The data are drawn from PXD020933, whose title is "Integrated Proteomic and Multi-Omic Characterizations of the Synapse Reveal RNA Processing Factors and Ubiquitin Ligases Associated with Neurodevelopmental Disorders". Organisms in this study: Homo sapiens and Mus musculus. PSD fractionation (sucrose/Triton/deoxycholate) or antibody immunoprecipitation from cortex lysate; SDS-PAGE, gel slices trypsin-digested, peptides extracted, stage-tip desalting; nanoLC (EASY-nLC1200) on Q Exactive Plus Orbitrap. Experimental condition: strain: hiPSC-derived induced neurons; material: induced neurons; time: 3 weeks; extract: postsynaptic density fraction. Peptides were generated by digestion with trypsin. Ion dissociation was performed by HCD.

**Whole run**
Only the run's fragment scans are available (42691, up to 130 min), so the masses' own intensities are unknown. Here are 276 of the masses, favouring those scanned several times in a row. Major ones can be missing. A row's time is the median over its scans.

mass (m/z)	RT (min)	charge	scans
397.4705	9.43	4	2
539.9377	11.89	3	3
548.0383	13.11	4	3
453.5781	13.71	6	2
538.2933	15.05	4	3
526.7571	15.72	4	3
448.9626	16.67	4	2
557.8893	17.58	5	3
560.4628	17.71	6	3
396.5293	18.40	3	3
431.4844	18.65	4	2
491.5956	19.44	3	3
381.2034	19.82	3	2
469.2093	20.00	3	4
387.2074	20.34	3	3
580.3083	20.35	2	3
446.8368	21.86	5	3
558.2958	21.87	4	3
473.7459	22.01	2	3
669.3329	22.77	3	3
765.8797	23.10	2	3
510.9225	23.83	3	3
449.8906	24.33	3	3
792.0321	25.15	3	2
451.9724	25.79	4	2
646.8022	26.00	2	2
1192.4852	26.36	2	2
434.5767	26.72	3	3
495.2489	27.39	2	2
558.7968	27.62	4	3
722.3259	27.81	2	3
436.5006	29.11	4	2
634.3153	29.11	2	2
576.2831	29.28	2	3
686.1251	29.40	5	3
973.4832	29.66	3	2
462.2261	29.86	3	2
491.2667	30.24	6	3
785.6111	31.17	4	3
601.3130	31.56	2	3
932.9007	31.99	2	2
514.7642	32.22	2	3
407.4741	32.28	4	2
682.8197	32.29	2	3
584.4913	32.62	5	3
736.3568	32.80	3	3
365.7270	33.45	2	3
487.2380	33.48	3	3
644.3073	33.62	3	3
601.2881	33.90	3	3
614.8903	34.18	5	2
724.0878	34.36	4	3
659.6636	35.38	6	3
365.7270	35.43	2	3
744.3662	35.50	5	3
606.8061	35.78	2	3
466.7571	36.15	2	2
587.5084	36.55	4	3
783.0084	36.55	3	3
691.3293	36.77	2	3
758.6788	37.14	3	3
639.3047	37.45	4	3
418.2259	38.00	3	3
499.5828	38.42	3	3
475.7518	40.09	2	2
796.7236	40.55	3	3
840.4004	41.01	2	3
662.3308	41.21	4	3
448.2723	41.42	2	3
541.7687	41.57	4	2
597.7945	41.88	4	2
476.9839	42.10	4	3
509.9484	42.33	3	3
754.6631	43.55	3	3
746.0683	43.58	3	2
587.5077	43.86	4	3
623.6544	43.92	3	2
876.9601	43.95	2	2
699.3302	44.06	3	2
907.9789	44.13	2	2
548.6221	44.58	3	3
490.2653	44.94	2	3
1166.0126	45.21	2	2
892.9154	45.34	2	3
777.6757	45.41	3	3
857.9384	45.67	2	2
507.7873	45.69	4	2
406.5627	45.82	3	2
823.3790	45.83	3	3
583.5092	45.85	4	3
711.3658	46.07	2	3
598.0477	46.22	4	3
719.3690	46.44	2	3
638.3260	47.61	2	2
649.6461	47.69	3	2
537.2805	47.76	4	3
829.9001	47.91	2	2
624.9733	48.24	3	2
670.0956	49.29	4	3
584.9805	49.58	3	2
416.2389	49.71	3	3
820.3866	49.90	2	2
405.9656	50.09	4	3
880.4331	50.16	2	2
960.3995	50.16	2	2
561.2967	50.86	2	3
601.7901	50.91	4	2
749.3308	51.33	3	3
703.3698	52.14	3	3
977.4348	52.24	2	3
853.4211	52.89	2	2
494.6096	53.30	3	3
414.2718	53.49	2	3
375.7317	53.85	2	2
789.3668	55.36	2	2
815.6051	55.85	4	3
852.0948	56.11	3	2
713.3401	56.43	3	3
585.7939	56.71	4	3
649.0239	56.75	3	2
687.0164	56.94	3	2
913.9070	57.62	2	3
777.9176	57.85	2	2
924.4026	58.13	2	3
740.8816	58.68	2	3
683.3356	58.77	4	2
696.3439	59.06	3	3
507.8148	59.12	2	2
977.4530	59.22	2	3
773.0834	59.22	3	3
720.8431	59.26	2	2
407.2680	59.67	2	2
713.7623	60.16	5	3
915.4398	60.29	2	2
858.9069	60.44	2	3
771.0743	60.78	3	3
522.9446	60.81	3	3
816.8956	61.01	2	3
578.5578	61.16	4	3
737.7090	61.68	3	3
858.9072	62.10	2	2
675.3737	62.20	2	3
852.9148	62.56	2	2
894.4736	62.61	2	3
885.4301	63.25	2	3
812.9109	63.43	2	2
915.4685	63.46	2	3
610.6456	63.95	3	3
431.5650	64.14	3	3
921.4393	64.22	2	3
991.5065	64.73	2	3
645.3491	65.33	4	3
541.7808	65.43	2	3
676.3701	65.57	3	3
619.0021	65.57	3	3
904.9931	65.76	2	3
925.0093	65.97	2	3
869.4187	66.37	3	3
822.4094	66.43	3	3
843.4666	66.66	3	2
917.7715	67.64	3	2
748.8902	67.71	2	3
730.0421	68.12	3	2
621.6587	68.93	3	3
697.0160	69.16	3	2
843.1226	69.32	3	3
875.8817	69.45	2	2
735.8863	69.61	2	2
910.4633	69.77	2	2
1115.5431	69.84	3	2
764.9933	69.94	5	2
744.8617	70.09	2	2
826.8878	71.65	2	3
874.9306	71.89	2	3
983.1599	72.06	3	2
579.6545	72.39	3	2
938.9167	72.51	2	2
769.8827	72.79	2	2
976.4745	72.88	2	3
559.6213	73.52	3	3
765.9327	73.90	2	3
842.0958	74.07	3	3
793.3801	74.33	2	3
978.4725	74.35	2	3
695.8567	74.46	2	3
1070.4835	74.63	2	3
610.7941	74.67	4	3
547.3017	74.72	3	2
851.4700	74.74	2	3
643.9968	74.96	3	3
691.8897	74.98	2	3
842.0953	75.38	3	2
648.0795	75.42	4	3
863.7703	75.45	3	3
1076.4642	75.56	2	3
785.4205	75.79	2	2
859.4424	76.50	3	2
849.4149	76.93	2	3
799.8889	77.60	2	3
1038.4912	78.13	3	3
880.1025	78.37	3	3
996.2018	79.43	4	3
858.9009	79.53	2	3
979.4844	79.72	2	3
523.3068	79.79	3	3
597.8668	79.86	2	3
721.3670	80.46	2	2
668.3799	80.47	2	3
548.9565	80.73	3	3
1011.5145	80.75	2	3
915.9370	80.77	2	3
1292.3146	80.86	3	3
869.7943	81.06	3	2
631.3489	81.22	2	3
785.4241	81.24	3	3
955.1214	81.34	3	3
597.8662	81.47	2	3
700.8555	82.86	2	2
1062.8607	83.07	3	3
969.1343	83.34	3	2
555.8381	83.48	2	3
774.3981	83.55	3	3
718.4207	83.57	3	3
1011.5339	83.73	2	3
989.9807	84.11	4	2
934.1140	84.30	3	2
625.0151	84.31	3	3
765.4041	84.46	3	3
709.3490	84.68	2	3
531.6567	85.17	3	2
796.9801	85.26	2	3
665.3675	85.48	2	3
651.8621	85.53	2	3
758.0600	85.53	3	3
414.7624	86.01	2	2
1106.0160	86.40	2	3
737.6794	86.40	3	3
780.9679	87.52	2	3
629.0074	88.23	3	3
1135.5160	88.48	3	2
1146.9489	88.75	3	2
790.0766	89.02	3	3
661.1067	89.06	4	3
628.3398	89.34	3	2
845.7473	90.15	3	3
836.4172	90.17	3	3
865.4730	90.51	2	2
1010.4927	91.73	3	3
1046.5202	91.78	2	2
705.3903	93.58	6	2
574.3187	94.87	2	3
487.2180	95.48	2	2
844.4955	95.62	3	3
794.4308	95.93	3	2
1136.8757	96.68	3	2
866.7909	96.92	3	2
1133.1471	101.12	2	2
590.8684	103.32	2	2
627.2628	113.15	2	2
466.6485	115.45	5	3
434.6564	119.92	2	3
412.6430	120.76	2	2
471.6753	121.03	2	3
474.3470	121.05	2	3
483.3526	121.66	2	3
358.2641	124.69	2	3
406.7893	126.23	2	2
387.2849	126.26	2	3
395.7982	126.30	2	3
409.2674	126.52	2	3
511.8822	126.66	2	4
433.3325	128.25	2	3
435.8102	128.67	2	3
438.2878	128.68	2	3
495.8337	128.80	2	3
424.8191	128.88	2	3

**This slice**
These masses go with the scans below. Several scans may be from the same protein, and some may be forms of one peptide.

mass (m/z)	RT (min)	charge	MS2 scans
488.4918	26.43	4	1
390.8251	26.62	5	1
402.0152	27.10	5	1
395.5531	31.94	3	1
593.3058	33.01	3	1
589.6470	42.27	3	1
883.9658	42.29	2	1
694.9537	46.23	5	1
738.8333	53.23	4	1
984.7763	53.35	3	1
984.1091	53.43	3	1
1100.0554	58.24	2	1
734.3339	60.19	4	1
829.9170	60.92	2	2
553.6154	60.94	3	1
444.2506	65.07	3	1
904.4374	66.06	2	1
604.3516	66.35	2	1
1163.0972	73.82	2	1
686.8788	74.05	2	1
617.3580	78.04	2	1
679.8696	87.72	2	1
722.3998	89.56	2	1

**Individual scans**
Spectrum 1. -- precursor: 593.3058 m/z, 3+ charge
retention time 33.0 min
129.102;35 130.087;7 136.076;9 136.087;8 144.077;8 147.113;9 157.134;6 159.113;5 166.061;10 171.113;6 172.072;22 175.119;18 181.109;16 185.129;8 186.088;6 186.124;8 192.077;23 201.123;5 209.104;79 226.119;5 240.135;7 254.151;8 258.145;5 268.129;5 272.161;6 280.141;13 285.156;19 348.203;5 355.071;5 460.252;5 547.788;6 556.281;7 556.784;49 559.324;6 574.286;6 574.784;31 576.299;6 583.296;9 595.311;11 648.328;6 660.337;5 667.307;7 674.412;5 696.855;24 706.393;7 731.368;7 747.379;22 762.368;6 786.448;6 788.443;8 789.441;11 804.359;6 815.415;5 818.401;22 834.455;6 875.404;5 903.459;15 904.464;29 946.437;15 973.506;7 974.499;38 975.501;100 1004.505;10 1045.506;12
Assignments: {"147.113": "y1", "667.307": "y5", "804.359": "y6", "875.404": "y7", "946.437": "y8", "1045.506": "y9", "648.328": "y11^2+", "696.855": "y12^2+", "747.379": "y13^2+", "172.072": "b2", "285.156": "b3", "129.102": "y1-18", "130.087": "y1-17", "258.145": "y2-17", "268.129": "b3-17", "547.788": "b11-17^2+", "144.077": "a2", "254.151": "internal GLT-18", "272.161": "internal GLT", "280.141": "internal AAH", "348.203": "internal PLH", "136.076": "immonium Y"}
Proposed sequence: NGLTPLHVAAHYDNQK 0.99
From: Ankyrin-2 (ANK2, Q01484)

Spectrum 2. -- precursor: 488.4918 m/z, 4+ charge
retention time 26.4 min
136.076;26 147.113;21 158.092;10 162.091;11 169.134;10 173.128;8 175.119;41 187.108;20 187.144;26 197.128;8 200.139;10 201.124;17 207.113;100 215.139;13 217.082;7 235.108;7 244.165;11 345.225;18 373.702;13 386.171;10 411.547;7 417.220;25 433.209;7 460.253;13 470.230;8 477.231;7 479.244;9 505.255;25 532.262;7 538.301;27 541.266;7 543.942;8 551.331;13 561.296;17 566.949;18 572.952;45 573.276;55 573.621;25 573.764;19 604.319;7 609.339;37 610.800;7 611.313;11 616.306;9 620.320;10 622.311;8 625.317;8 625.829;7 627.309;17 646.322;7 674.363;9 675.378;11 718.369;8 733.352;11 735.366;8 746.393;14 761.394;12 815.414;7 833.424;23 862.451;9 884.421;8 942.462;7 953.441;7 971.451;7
Assignments: {"175.119": "y1", "538.301": "y4", "609.339": "y5", "746.393": "y6", "373.702": "y6^2+", "833.424": "y7", "417.220": "y7^2+", "815.414": "y14^2+", "543.942": "y14^3+", "572.952": "y15^3+", "235.108": "b2", "158.092": "y1-17", "207.113": "a2", "136.076": "immonium Y"}
Proposed sequence: SFSSDRSHTLSHASYLR 0.90
From: Ankyrin-2 (ANK2, Q01484)

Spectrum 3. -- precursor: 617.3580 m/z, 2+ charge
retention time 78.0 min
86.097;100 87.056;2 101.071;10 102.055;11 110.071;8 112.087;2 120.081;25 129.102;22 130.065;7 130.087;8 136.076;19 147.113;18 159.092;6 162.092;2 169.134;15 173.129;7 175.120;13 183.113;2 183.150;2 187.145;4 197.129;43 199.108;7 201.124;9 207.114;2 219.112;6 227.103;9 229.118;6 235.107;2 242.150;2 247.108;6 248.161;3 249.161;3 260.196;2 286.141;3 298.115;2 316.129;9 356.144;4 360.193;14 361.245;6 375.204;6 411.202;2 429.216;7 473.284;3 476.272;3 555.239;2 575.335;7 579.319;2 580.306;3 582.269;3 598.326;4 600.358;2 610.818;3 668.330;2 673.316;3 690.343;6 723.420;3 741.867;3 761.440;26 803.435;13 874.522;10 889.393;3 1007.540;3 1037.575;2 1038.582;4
Assignments: {"147.113": "y1", "260.196": "y2", "361.245": "y3", "476.272": "y4", "575.335": "y5", "761.440": "y7", "874.522": "y8", "1037.575": "y9", "197.129": "b2", "360.193": "b3", "129.102": "y1-18", "130.087": "y1-17", "169.134": "a2", "173.129": "internal IS-28", "183.113": "internal IS-18", "201.124": "internal IS", "86.097": "immonium L/I", "136.076": "immonium Y"}
Proposed sequence: [Delta:H(2)C(2)]-LGYISVVDTLK 0.85
From: Ankyrin-2 (ANK2, Q01484) (or a close relative)

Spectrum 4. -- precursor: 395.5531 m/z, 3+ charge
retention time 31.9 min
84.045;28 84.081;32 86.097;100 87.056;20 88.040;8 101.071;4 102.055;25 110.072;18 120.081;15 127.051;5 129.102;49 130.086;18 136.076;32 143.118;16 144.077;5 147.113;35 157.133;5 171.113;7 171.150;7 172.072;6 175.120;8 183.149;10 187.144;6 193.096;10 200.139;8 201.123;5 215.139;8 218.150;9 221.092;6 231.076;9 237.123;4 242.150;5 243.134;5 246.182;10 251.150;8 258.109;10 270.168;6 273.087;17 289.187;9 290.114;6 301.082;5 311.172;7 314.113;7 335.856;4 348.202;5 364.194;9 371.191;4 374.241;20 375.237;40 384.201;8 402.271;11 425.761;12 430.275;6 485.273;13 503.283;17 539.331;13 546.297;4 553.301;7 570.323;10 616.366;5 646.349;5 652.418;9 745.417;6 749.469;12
Assignments: {"147.113": "y1", "218.150": "y2", "289.187": "y3", "402.271": "y4", "539.331": "y5", "270.168": "y5^2+", "652.418": "y6", "749.469": "y7", "375.237": "y7^2+", "425.761": "y8^2+", "172.072": "b2", "129.102": "y1-18", "130.086": "y1-17", "201.123": "y2-17", "87.056": "a1", "144.077": "a2", "193.096": "internal GY-28", "221.092": "internal GY", "251.150": "internal LH", "348.202": "internal PLH", "84.081": "immonium K-17", "86.097": "immonium L/I", "110.072": "immonium H", "136.076": "immonium Y"}
Proposed sequence: NGYTPLHIAAK 0.99
From: Ankyrin-2 (ANK2, Q01484) (or a close relative)
Looks chimeric with: AKLQELEGAVK/3 at m/z 395.90, with b2 200.139, y2 246.182, y4 374.241, y5 503.283, b5 570.323, y6 616.366

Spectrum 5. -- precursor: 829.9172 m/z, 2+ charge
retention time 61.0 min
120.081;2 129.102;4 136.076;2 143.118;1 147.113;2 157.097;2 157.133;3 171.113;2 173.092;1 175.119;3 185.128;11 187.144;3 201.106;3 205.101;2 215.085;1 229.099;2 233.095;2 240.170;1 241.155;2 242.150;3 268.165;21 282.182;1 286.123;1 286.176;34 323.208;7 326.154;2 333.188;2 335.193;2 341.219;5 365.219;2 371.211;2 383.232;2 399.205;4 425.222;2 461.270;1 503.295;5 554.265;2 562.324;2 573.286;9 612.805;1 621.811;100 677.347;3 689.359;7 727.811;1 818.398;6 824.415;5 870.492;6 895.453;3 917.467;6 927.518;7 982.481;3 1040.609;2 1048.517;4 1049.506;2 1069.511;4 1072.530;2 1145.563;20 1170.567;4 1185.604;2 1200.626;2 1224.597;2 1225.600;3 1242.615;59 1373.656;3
Assignments: {"175.119": "y1", "333.188": "y3", "503.295": "y5", "689.359": "y7", "818.398": "y8", "917.467": "y9", "1048.517": "y10", "1145.563": "y11", "573.286": "y11^2+", "1242.615": "y12", "621.811": "y12^2+", "1373.656": "y13", "185.128": "b2", "286.176": "b3", "1224.597": "y12-18", "612.805": "y12-18^2+", "268.165": "b3-18", "399.205": "b4-18", "157.133": "a2", "143.118": "internal GL-28", "171.113": "internal GL", "173.092": "internal AT", "201.106": "internal MP-28", "205.101": "internal TM-28", "215.085": "internal TM-18", "229.099": "internal MP", "233.095": "internal TM", "242.150": "internal GLA", "326.154": "internal MPP", "425.222": "internal PPMV", "554.265": "internal PPMVE"}
Proposed sequence: LATMPPMVEGEGLASR 0.99
From: Ankyrin-2 (ANK2, Q01484)

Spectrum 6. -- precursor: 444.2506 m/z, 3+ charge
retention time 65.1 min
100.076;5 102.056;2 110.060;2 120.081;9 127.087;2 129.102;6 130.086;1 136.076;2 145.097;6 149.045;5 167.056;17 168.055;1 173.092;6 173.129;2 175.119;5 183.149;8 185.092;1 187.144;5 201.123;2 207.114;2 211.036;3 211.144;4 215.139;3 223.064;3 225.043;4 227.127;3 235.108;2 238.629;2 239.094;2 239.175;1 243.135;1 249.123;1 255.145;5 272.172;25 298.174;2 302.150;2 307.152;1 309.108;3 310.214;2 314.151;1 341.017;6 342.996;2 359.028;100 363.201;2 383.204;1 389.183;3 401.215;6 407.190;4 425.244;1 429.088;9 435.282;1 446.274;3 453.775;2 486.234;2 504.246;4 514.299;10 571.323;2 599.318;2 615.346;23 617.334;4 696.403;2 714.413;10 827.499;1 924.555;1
Assignments: {"175.119": "y1", "272.172": "y2", "401.215": "y3", "514.299": "y4", "615.346": "y5", "714.413": "y6", "827.499": "y7", "924.555": "y8", "173.092": "b2", "407.190": "b4", "504.246": "b5", "617.334": "b6", "255.145": "y2-17", "383.204": "y3-18", "696.403": "y6-18", "453.775": "y8-18^2+", "302.150": "b3-18", "389.183": "b4-18", "486.234": "b5-18", "599.318": "b6-18", "145.097": "a2", "298.174": "internal SPI", "310.214": "internal PIV", "102.056": "immonium E", "120.081": "immonium F"}
Proposed sequence: ATFSPIVTLEPR 0.99
From: Ankyrin-2 (ANK2, Q01484)

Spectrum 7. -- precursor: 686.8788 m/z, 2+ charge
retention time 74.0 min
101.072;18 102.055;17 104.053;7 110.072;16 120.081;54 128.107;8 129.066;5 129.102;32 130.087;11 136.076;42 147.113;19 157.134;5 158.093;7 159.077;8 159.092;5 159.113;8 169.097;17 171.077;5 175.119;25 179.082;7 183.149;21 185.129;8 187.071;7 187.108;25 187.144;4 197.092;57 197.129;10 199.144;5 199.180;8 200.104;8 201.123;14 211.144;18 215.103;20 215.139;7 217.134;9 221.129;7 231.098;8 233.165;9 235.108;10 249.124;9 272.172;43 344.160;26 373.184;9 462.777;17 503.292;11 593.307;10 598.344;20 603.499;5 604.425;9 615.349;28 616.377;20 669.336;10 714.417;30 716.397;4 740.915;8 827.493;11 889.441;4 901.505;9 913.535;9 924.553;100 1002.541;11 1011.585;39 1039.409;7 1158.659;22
Against scan 6, this peptide measures about 42.01 Da heavier. Recurring here: that scan's y1, y2, y5, y6, y7 and y8. Shifted by that mass: that scan's b2 to 215.103.
Assignments: {"175.119": "y1", "272.172": "y2", "615.349": "y5", "714.417": "y6", "827.493": "y7", "924.553": "y8", "462.777": "y8^2+", "1011.585": "y9", "1158.659": "y10", "215.103": "b2", "158.093": "y1-17", "197.092": "b2-18", "344.160": "b3-18", "187.108": "a2", "183.149": "internal PI-28", "187.144": "internal TL-28", "197.129": "internal TL-18", "201.123": "internal VT", "211.144": "internal PI", "215.139": "internal TL", "221.129": "internal TF-28", "235.108": "internal FS", "249.124": "internal TF", "102.055": "immonium E", "120.081": "immonium F"}
Proposed sequence: [Acetyl]-ATFSPIVTLEPR 0.85
From: Ankyrin-2 (ANK2, Q01484)

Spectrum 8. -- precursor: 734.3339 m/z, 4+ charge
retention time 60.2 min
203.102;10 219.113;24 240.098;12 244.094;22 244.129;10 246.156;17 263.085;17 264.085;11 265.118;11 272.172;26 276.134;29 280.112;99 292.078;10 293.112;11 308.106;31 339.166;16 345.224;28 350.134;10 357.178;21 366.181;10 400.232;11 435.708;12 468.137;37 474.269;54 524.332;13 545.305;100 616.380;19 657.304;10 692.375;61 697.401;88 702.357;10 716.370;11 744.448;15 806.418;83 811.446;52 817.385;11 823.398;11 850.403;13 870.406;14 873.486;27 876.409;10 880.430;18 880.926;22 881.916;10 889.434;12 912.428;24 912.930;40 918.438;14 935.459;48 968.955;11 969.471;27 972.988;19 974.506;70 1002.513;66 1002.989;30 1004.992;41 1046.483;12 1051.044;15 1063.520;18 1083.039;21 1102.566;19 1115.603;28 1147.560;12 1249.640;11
Assignments: {"246.156": "y2", "345.224": "y3", "474.269": "y4", "545.305": "y5", "692.375": "y6", "806.418": "y7", "935.459": "y8", "1063.520": "y9", "889.434": "y15^2+", "876.409": "y22^3+", "308.106": "b2", "468.137": "b3", "918.438": "y8-17", "1046.483": "y9-17", "880.430": "y15-18^2+", "880.926": "y15-17^2+", "280.112": "a2", "219.113": "internal FA", "244.094": "internal EN", "244.129": "internal DK", "264.085": "internal C[Carbamidomethyl]M-28", "292.078": "internal C[Carbamidomethyl]M"}
Proposed sequence: C[Carbamidomethyl]FC[Carbamidomethyl]MTDDKVDKTLEQQENFAEVAR 0.90
From: Ankyrin-2 (ANK2, Q01484)

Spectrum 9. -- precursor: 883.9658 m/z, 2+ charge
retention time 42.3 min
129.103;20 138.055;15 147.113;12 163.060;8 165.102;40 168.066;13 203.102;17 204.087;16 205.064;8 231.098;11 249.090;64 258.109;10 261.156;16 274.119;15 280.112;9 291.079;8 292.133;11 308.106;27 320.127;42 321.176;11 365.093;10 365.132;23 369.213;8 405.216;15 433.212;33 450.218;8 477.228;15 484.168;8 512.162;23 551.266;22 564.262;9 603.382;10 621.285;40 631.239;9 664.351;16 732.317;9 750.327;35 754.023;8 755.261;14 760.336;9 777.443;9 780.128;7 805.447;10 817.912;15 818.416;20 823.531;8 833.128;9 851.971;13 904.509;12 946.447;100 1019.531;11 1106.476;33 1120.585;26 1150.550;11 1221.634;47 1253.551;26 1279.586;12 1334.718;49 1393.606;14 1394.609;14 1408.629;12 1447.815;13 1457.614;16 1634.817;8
Assignments: {"147.113": "y1", "603.382": "y6", "805.447": "y8", "904.509": "y9", "1019.531": "y10", "1120.585": "y11", "1221.634": "y12", "1334.718": "y13", "249.090": "b2", "320.127": "b3", "433.212": "b4", "129.103": "y1-18", "369.213": "b4-64", "292.133": "a3", "405.216": "a4"}
Proposed sequence: M[Oxidation]TAILTTDVSDKAGSIK 0.50 / M[Oxidation]TAILTTDVSDKAGSLK 0.50
The I/L forms fit the peaks equally well.
From: Ankyrin-2 (ANK2, Q01484)
Looks chimeric with: FC[Carbamidomethyl]GM[Oxidation]FC[Carbamidomethyl]PVEGSSENK/2 at m/z 882.86, with y2 261.156, b2 308.106, y4 477.228, b4 512.162, y5 564.262, y6 621.285, y7 750.327, y9 946.447, y10 1106.476, y11 1253.551

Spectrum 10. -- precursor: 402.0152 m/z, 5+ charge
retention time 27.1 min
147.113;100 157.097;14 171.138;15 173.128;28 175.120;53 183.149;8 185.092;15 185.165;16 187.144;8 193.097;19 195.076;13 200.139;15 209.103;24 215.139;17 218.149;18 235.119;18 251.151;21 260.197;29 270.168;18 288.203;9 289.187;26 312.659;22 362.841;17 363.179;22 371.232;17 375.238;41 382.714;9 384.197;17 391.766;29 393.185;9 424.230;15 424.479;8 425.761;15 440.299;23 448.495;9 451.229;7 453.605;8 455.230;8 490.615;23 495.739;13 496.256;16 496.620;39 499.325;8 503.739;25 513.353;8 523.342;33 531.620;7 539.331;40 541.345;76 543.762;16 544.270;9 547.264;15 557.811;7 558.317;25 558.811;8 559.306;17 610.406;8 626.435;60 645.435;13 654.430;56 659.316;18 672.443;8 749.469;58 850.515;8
Relative to scan 4, this peptide measures about 821.40 Da heavier. Recurring here: that scan's y1, y2, y3, y5, y5^2+, y7, y7^2+ and y8^2+.
Assignments: {"147.113": "y1", "218.149": "y2", "289.187": "y3", "539.331": "y5", "270.168": "y5^2+", "749.469": "y7", "375.238": "y7^2+", "850.515": "y8", "425.761": "y8^2+", "200.139": "y2-18"}
Proposed sequence: GASPHATAKN[Deamidated]GYTPLHIAAK 0.85
From: Ankyrin-2 (ANK2, Q01484)

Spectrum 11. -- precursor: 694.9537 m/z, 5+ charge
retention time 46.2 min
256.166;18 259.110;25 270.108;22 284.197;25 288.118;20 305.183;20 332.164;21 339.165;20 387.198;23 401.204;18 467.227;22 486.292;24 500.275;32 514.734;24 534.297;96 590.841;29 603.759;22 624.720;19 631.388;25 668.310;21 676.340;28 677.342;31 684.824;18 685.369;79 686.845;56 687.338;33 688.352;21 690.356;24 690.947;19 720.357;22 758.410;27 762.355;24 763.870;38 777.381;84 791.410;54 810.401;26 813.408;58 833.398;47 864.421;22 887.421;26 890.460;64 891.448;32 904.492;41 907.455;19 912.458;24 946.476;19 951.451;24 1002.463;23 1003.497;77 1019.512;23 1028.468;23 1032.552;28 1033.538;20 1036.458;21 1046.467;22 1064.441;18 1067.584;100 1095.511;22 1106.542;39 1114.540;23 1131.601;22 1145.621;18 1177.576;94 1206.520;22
Assignments: {"1067.584": "y10", "534.297": "y10^2+", "590.841": "y11^2+", "332.164": "b6^2+", "684.824": "b12^2+", "763.870": "b14^2+", "813.408": "b15^2+", "668.310": "b18^3+", "833.398": "b23^3+", "1177.576": "y22-17^2+", "1036.458": "b19-18^2+", "690.947": "p-17^5+", "401.204": "internal DSVV"}
Proposed sequence: SHTLSHASYLRDSAVM[Oxidation]DDSVVIPSHQVSTLAK with an M+3 precursor 0.85
From: Ankyrin-2 (ANK2, Q01484)

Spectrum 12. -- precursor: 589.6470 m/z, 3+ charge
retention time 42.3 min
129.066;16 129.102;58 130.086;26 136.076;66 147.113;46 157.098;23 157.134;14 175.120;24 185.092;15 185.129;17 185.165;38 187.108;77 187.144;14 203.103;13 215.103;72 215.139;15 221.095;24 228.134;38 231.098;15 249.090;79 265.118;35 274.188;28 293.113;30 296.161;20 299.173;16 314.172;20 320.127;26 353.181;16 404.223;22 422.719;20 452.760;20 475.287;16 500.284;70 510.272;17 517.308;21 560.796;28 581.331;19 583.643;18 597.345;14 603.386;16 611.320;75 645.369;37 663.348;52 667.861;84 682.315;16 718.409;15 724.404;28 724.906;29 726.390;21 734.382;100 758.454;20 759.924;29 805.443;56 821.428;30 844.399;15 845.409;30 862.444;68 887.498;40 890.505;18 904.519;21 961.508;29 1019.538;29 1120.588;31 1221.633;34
Assignments: {"147.113": "y1", "475.287": "y5", "603.386": "y6", "718.409": "y7", "805.443": "y8", "904.519": "y9", "452.760": "y9^2+", "1019.538": "y10", "510.272": "y10^2+", "1120.588": "y11", "560.796": "y11^2+", "1221.633": "y12", "611.320": "y12^2+", "667.861": "y13^2+", "724.404": "y14^2+", "759.924": "y15^2+", "249.090": "b2", "320.127": "b3", "129.102": "y1-18", "130.086": "y1-17", "185.092": "b2-64", "845.409": "b8-18", "221.095": "a2", "583.643": "p-18^3+", "724.906": "y14^2+ isotope"}
Proposed sequence: M[Oxidation]TAILTTDVSDKAGSIK 0.50 / M[Oxidation]TAILTTDVSDKAGSLK 0.50
The I/L forms fit the peaks equally well.
From: Ankyrin-2 (ANK2, Q01484)
Looks chimeric with: YEELQITAGR/2 at m/z 590.30, with y1 175.120, b2 293.113, y4 404.223, y5 517.308, y6 645.369, y7 758.454, y8 887.498

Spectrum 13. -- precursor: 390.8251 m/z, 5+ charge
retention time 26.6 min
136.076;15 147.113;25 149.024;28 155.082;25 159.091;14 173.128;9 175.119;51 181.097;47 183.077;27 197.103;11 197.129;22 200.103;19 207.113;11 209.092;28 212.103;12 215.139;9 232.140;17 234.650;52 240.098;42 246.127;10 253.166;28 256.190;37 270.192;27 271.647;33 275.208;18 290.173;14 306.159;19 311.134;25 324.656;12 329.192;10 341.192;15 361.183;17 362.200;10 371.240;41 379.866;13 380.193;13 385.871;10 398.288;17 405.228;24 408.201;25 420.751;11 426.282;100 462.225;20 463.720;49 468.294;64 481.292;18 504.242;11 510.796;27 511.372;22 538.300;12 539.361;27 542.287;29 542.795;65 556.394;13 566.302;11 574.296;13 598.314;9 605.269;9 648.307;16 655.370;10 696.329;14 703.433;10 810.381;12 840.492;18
Assignments: {"147.113": "y1", "275.208": "y2", "703.433": "y6", "840.492": "y7", "420.751": "y7^2+", "542.795": "y9^2+", "362.200": "y9^3+", "270.192": "b2", "426.282": "b4", "539.361": "b5", "510.796": "y9-64^2+", "598.314": "y10-17^2+", "253.166": "b2-17", "398.288": "a4", "511.372": "a5"}
Proposed sequence: IRVGLQAQPM[Oxidation]HSELVKK 0.99
From: Ankyrin-2 (ANK2, Q01484)

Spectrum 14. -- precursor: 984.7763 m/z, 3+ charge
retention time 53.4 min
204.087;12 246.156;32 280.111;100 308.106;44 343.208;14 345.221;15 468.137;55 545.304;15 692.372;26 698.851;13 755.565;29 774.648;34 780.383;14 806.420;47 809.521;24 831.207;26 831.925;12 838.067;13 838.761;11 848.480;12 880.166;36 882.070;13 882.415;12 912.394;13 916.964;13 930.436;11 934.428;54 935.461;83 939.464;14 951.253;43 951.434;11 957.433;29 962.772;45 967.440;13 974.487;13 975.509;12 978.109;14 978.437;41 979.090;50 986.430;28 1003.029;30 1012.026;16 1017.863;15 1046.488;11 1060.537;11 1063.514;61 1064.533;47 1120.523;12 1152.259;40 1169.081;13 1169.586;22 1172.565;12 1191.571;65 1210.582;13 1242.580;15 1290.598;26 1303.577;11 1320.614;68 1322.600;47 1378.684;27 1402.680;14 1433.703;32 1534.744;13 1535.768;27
Assignments: {"246.156": "y2", "345.221": "y3", "545.304": "y5", "692.372": "y6", "806.420": "y7", "935.461": "y8", "1063.514": "y9", "1191.571": "y10", "1320.614": "y11", "1433.703": "y12", "1534.744": "y13", "831.925": "y14^2+", "1003.029": "y17^2+", "1060.537": "y18^2+", "308.106": "b2", "468.137": "b3", "1046.488": "y9-17", "1303.577": "y11-17", "280.111": "a2", "962.772": "p-64^3+", "978.109": "p-18^3+", "978.437": "p-17^3+"}
Proposed sequence: C[Carbamidomethyl]FC[Carbamidomethyl]M[Oxidation]TDDKVDKTLEQQENFAEVAR with an M+2 precursor 0.99
From: Ankyrin-2 (ANK2, Q01484)

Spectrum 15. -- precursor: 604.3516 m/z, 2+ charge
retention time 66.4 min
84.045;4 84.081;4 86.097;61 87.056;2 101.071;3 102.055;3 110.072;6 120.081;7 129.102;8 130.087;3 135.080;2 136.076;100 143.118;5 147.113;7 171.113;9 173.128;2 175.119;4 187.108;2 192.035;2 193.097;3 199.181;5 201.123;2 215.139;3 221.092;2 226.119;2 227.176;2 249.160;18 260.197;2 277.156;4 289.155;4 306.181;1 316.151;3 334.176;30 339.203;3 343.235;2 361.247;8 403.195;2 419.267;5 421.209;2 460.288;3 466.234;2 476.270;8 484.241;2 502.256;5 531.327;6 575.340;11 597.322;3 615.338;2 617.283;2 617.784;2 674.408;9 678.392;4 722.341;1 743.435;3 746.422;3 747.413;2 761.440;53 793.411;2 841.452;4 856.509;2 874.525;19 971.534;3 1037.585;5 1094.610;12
Against scan 3, this peptide measures about 26.01 Da lighter. Shared peaks include that scan's y1, y2, y3, y4, y5, y7, y8 and y9. Shifted by that mass: scan 3's b2 to 171.113, b3 to 334.176.
Assignments: {"147.113": "y1", "260.197": "y2", "361.247": "y3", "476.270": "y4", "575.340": "y5", "674.408": "y6", "761.440": "y7", "874.525": "y8", "1037.585": "y9", "1094.610": "y10", "171.113": "b2", "334.176": "b3", "129.102": "y1-18", "130.087": "y1-17", "343.235": "y3-18", "743.435": "y7-18", "856.509": "y8-18", "143.118": "a2", "306.181": "a3", "173.128": "internal IS-28", "187.108": "internal SV", "193.097": "internal GY-28", "201.123": "internal IS", "215.139": "internal TL", "221.092": "internal GY", "249.160": "internal YI-28", "277.156": "internal YI", "316.151": "internal VDT", "421.209": "internal GYIS", "84.081": "immonium K-17", "86.097": "immonium L/I", "136.076": "immonium Y"}
Proposed sequence: LGYISVVDTLK 0.99
From: Ankyrin-2 (ANK2, Q01484) (or a close relative)

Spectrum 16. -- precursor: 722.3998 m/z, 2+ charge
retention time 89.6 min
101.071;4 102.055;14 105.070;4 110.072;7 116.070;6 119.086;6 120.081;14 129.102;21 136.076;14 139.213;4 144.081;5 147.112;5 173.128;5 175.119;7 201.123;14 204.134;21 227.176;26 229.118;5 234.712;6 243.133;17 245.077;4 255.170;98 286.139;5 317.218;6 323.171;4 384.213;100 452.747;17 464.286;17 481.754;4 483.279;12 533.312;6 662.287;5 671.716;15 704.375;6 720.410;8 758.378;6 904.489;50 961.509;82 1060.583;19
Assignments: {"147.112": "y1", "204.134": "y2", "317.218": "y3", "464.286": "y4", "720.410": "y7", "904.489": "y9", "452.747": "y9^2+", "961.509": "y10", "1060.583": "y11", "255.170": "b2", "384.213": "b3", "483.279": "b4", "129.102": "y1-18", "227.176": "a2", "201.123": "internal EV-28", "229.118": "internal EV", "243.133": "internal IE", "286.139": "internal EVG", "101.071": "immonium Q", "102.055": "immonium E", "120.081": "immonium F"}
Proposed sequence: [Formyl]-LIEVGPSGAQFLGK 0.85
From: Ankyrin-2 (ANK2, Q01484)

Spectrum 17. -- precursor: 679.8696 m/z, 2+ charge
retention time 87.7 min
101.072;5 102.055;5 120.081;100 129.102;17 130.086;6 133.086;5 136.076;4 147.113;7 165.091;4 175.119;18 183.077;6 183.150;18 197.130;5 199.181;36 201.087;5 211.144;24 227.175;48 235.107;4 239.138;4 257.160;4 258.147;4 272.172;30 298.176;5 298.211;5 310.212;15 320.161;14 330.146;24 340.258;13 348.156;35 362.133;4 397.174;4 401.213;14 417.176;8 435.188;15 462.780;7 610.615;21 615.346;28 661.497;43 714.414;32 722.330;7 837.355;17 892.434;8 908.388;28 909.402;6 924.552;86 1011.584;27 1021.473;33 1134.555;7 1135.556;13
Compared with scan 6, the neutral mass is about 27.99 Da heavier. The peaks in common include that scan's y1, y2, y3, y5, y6 and y8. Shifted by that mass: scan 6's b2 to 201.087, b4 to 435.188.
Assignments: {"175.119": "y1", "272.172": "y2", "401.213": "y3", "615.346": "y5", "714.414": "y6", "924.552": "y8", "462.780": "y8^2+", "1011.584": "y9", "201.087": "b2", "348.156": "b3", "435.188": "b4", "183.077": "b2-18", "330.146": "b3-18", "417.176": "b4-18", "320.161": "a3", "183.150": "internal PI-28", "211.144": "internal PI", "235.107": "internal FS", "298.176": "internal SPI", "310.212": "internal PIV", "102.055": "immonium E", "120.081": "immonium F"}
Proposed sequence: [Formyl]-ATFSPIVTLEPR 0.80 / AT[Formyl]FSPIVTLEPR 0.05
The peaks do not settle the modification site.
From: Ankyrin-2 (ANK2, Q01484)

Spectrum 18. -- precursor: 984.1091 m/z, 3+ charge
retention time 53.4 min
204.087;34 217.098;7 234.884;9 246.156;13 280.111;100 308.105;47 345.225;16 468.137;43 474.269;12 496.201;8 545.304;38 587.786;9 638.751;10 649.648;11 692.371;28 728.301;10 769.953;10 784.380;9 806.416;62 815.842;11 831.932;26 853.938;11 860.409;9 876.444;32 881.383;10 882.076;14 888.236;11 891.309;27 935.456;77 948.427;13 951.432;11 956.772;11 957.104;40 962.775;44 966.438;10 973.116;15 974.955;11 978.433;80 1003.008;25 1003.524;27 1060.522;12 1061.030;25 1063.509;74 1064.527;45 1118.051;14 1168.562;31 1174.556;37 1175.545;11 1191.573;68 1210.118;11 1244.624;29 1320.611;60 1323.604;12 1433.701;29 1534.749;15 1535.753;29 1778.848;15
Against scan 8, the neutral mass is about 16.00 Da heavier. The peaks in common include scan 8's y2, y3, y4, y5, y6, y7, y8 and y9.
Assignments: {"246.156": "y2", "345.225": "y3", "474.269": "y4", "545.304": "y5", "692.371": "y6", "806.416": "y7", "935.456": "y8", "1063.509": "y9", "1191.573": "y10", "1320.611": "y11", "1433.701": "y12", "1534.749": "y13", "831.932": "y14^2+", "1003.008": "y17^2+", "1060.522": "y18^2+", "1118.051": "y19^2+", "1168.562": "y20^2+", "308.105": "b2", "468.137": "b3", "815.842": "b13^2+", "1174.556": "y10-17", "587.786": "y10-17^2+", "280.111": "a2", "962.775": "p-64^3+", "978.433": "p-17^3+", "1061.030": "y18^2+ isotope"}
Proposed sequence: C[Carbamidomethyl]FC[Carbamidomethyl]M[Oxidation]TDDKVDKTLEQQENFAEVAR 0.99
From: Ankyrin-2 (ANK2, Q01484)

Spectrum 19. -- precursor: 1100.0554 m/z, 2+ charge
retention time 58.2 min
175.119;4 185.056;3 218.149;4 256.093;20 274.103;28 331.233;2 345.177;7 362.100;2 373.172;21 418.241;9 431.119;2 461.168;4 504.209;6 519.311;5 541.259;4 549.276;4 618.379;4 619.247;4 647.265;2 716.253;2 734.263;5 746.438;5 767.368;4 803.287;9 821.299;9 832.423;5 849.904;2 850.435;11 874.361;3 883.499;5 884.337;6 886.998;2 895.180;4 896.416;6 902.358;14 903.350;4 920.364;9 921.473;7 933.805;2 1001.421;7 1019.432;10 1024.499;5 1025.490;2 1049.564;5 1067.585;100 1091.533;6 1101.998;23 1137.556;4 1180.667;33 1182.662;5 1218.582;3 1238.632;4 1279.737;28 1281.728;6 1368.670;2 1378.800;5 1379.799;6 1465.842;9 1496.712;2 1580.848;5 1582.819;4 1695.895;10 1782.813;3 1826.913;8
Assignments: {"218.149": "y2", "331.233": "y3", "519.311": "y5", "618.379": "y6", "746.438": "y7", "883.499": "y8", "1067.585": "y10", "1180.667": "y11", "1279.737": "y12", "1378.800": "y13", "1465.842": "y14", "1580.848": "y15", "1695.895": "y16", "1826.913": "y17", "274.103": "b3", "373.172": "b4", "504.209": "b5", "619.247": "b6", "734.263": "b7", "821.299": "b8", "920.364": "b9", "1019.432": "b10", "1049.564": "y10-18", "185.056": "b2-18", "256.093": "b3-18", "716.253": "b7-18", "803.287": "b8-18", "902.358": "b9-18", "1001.421": "b10-18", "345.177": "a4", "1091.533": "p-17^2+", "362.100": "internal MDD", "461.168": "internal VMDD", "549.276": "internal PSHQV", "1379.799": "y13 isotope"}
Proposed sequence: DSAVMDDSVVIPSHQVSTLAK 0.99
From: Ankyrin-2 (ANK2, Q01484)

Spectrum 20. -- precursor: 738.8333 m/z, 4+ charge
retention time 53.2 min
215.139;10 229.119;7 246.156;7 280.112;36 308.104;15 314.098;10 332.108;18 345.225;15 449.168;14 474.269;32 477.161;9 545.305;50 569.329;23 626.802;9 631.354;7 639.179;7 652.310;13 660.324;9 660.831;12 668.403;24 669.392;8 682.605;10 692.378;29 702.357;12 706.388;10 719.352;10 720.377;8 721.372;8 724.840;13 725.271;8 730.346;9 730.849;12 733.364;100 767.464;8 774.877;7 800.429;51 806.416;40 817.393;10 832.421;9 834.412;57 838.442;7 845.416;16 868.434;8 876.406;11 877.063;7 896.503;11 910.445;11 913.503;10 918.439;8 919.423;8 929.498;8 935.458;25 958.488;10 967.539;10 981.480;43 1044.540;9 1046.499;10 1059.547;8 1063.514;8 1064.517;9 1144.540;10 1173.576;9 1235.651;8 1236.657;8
Assignments: {"246.156": "y2", "345.225": "y3", "474.269": "y4", "545.305": "y5", "692.378": "y6", "806.416": "y7", "935.458": "y8", "1063.514": "y9", "308.104": "b2", "918.439": "y8-17", "1046.499": "y9-17", "1173.576": "y10-18", "280.112": "a2", "314.098": "internal TDD-18", "332.108": "internal TDD", "1064.517": "y9 isotope"}
Proposed sequence: C[Carbamidomethyl]FC[Carbamidomethyl]M[Oxidation]TDDKVDKTLEQQENFAEVAR with an M+2 precursor 0.85
From: Ankyrin-2 (ANK2, Q01484)

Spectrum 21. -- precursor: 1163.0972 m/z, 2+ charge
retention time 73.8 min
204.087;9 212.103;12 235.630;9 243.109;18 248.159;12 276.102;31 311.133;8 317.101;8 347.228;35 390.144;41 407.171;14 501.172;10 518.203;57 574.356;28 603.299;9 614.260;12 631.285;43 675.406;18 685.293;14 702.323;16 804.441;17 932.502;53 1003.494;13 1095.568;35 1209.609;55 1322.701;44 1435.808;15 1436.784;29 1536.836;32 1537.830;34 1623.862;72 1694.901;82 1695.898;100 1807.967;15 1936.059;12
Assignments: {"248.159": "y2", "347.228": "y3", "574.356": "y5", "675.406": "y6", "804.441": "y7", "932.502": "y9", "1095.568": "y10", "1209.609": "y11", "1322.701": "y12", "1536.836": "y14", "1623.862": "y15", "1694.901": "y16", "1807.967": "y17", "1936.059": "y18", "243.109": "b2", "390.144": "b3", "518.203": "b4", "631.285": "b5", "702.323": "b6", "1003.494": "b9", "501.172": "b4-17", "614.260": "b5-17", "685.293": "b6-17", "276.102": "internal QM[Oxidation]", "1537.830": "y14 isotope", "1695.898": "y16 isotope"}
Proposed sequence: NQM[Oxidation]QIASTLLNYGAETNIVTK 0.99
From: Ankyrin-2 (ANK2, Q01484)

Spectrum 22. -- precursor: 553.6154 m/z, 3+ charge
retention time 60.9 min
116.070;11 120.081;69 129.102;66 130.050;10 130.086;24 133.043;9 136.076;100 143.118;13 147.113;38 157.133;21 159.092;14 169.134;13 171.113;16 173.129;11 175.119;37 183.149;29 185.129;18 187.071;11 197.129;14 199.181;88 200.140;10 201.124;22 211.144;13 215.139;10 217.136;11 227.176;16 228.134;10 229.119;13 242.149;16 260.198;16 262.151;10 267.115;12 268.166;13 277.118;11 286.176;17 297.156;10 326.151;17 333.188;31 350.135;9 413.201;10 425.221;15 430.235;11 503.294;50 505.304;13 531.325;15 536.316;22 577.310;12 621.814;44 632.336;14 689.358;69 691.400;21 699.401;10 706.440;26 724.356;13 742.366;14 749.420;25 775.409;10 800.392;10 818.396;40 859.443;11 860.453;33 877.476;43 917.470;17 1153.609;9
The same neutral mass as scan 5, in a different charge state and at about the same time. Recurring here: scan 5's b3, y1, y3, y5, y7, y8, y9 and y12^2+.
Assignments: {"175.119": "y1", "262.151": "y2", "333.188": "y3", "503.294": "y5", "632.336": "y6", "689.358": "y7", "818.396": "y8", "917.470": "y9", "621.814": "y12^2+", "185.129": "b2", "286.176": "b3", "742.366": "b7", "800.392": "y8-18", "268.166": "b3-18", "724.356": "b7-18", "157.133": "a2", "242.149": "internal GLA", "326.151": "internal MPP", "425.221": "internal PPMV"}
Proposed sequence: LATMPPMVEGEGLASR 0.99
From: Ankyrin-2 (ANK2, Q01484)

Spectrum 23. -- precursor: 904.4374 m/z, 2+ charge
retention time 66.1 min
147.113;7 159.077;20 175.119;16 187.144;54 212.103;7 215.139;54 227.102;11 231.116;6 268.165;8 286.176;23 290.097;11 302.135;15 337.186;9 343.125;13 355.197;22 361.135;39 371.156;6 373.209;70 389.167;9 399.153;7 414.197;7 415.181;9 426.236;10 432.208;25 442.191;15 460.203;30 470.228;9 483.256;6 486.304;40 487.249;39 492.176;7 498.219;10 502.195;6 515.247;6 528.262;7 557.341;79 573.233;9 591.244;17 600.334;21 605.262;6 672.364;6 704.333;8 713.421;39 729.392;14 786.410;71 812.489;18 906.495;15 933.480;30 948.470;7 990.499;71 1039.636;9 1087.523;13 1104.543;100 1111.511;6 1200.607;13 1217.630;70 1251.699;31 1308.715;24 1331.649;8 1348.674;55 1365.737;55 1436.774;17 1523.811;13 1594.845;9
Assignments: {"175.119": "y1", "486.304": "y4", "557.341": "y5", "672.364": "y6", "729.392": "y7", "786.410": "y8", "933.480": "y9", "990.499": "y10", "1104.543": "y11", "1217.630": "y12", "1348.674": "y13", "159.077": "b2", "361.135": "b4", "460.203": "b5", "591.244": "b6", "704.333": "b7", "1087.523": "y11-17", "1200.607": "y12-17", "1331.649": "y13-17", "343.125": "b4-18", "442.191": "b5-18", "573.233": "b6-18", "432.208": "a5", "231.116": "internal VM", "290.097": "internal SSD", "302.135": "internal SDV", "389.167": "internal SSDV"}
Proposed sequence: ASSDVMLNGFGGDAPTLR 0.99
From: Ankyrin-2 (ANK2, Q01484)
Looks chimeric with: TLASAGGPDNLVLLNPEK/2 at m/z 904.99, with y1 147.113, b2 215.139, b3 286.176, b4 373.209, y4 487.249, y5 600.334, y6 713.421, y7 812.489, y11 1251.699, y12 1308.715, y13 1365.737, b15 1436.774, y15 1523.811, y16 1594.845

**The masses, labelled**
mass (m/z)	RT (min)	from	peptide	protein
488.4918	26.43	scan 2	SFSSDRSHTLSHASYLR	ANK2
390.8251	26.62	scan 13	IRVGLQAQPM[Oxidation]HSELVKK	ANK2
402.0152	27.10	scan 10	GASPHATAKN[Deamidated]GYTPLHIAAK	ANK2
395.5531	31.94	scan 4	NGYTPLHIAAK	ANK2 (or a close relative)
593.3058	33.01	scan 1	NGLTPLHVAAHYDNQK	ANK2
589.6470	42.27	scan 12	M[Oxidation]TAILTTDVSDKAGSIK (I or L uncertain)	ANK2
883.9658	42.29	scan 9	M[Oxidation]TAILTTDVSDKAGSIK (I or L uncertain)	ANK2
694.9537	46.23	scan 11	SHTLSHASYLRDSAVM[Oxidation]DDSVVIPSHQVSTLAK with an M+3 precursor	ANK2
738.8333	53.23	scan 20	C[Carbamidomethyl]FC[Carbamidomethyl]M[Oxidation]TDDKVDKTLEQQENFAEVAR with an M+2 precursor	ANK2
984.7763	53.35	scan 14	C[Carbamidomethyl]FC[Carbamidomethyl]M[Oxidation]TDDKVDKTLEQQENFAEVAR with an M+2 precursor	ANK2
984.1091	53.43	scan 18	C[Carbamidomethyl]FC[Carbamidomethyl]M[Oxidation]TDDKVDKTLEQQENFAEVAR	ANK2
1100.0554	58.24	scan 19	DSAVMDDSVVIPSHQVSTLAK	ANK2
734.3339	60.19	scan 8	C[Carbamidomethyl]FC[Carbamidomethyl]MTDDKVDKTLEQQENFAEVAR	ANK2
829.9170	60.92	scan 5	LATMPPMVEGEGLASR	ANK2
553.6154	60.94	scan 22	LATMPPMVEGEGLASR	ANK2
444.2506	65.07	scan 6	ATFSPIVTLEPR	ANK2
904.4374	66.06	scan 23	ASSDVMLNGFGGDAPTLR	ANK2
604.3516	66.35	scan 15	LGYISVVDTLK	ANK2 (or a close relative)
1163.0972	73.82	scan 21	NQM[Oxidation]QIASTLLNYGAETNIVTK	ANK2
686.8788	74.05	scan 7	[Acetyl]-ATFSPIVTLEPR	ANK2
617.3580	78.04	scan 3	[Delta:H(2)C(2)]-LGYISVVDTLK	ANK2 (or a close relative)
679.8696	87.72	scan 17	[Formyl]-ATFSPIVTLEPR (site uncertain)	ANK2
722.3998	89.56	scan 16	[Formyl]-LIEVGPSGAQFLGK	ANK2

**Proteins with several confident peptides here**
- Scans 1, 2, 3, 4, 5, 6, 7, 8, 9, 10, 11, 12, 13, 14, 15, 16, 17, 18, 19, 20, 21, 22 and 23: 15 peptides of Ankyrin-2 (ANK2, Q01484). These scans cover residues 595-610, 619-638, 640-660, 804-814, 901-938, 1014-1043, 1192-1208, 1214-1225, 1242-1259, 1346-1369 and 1517-1533 of its 3957 residues. 2 of the peptides could also come from a close relative.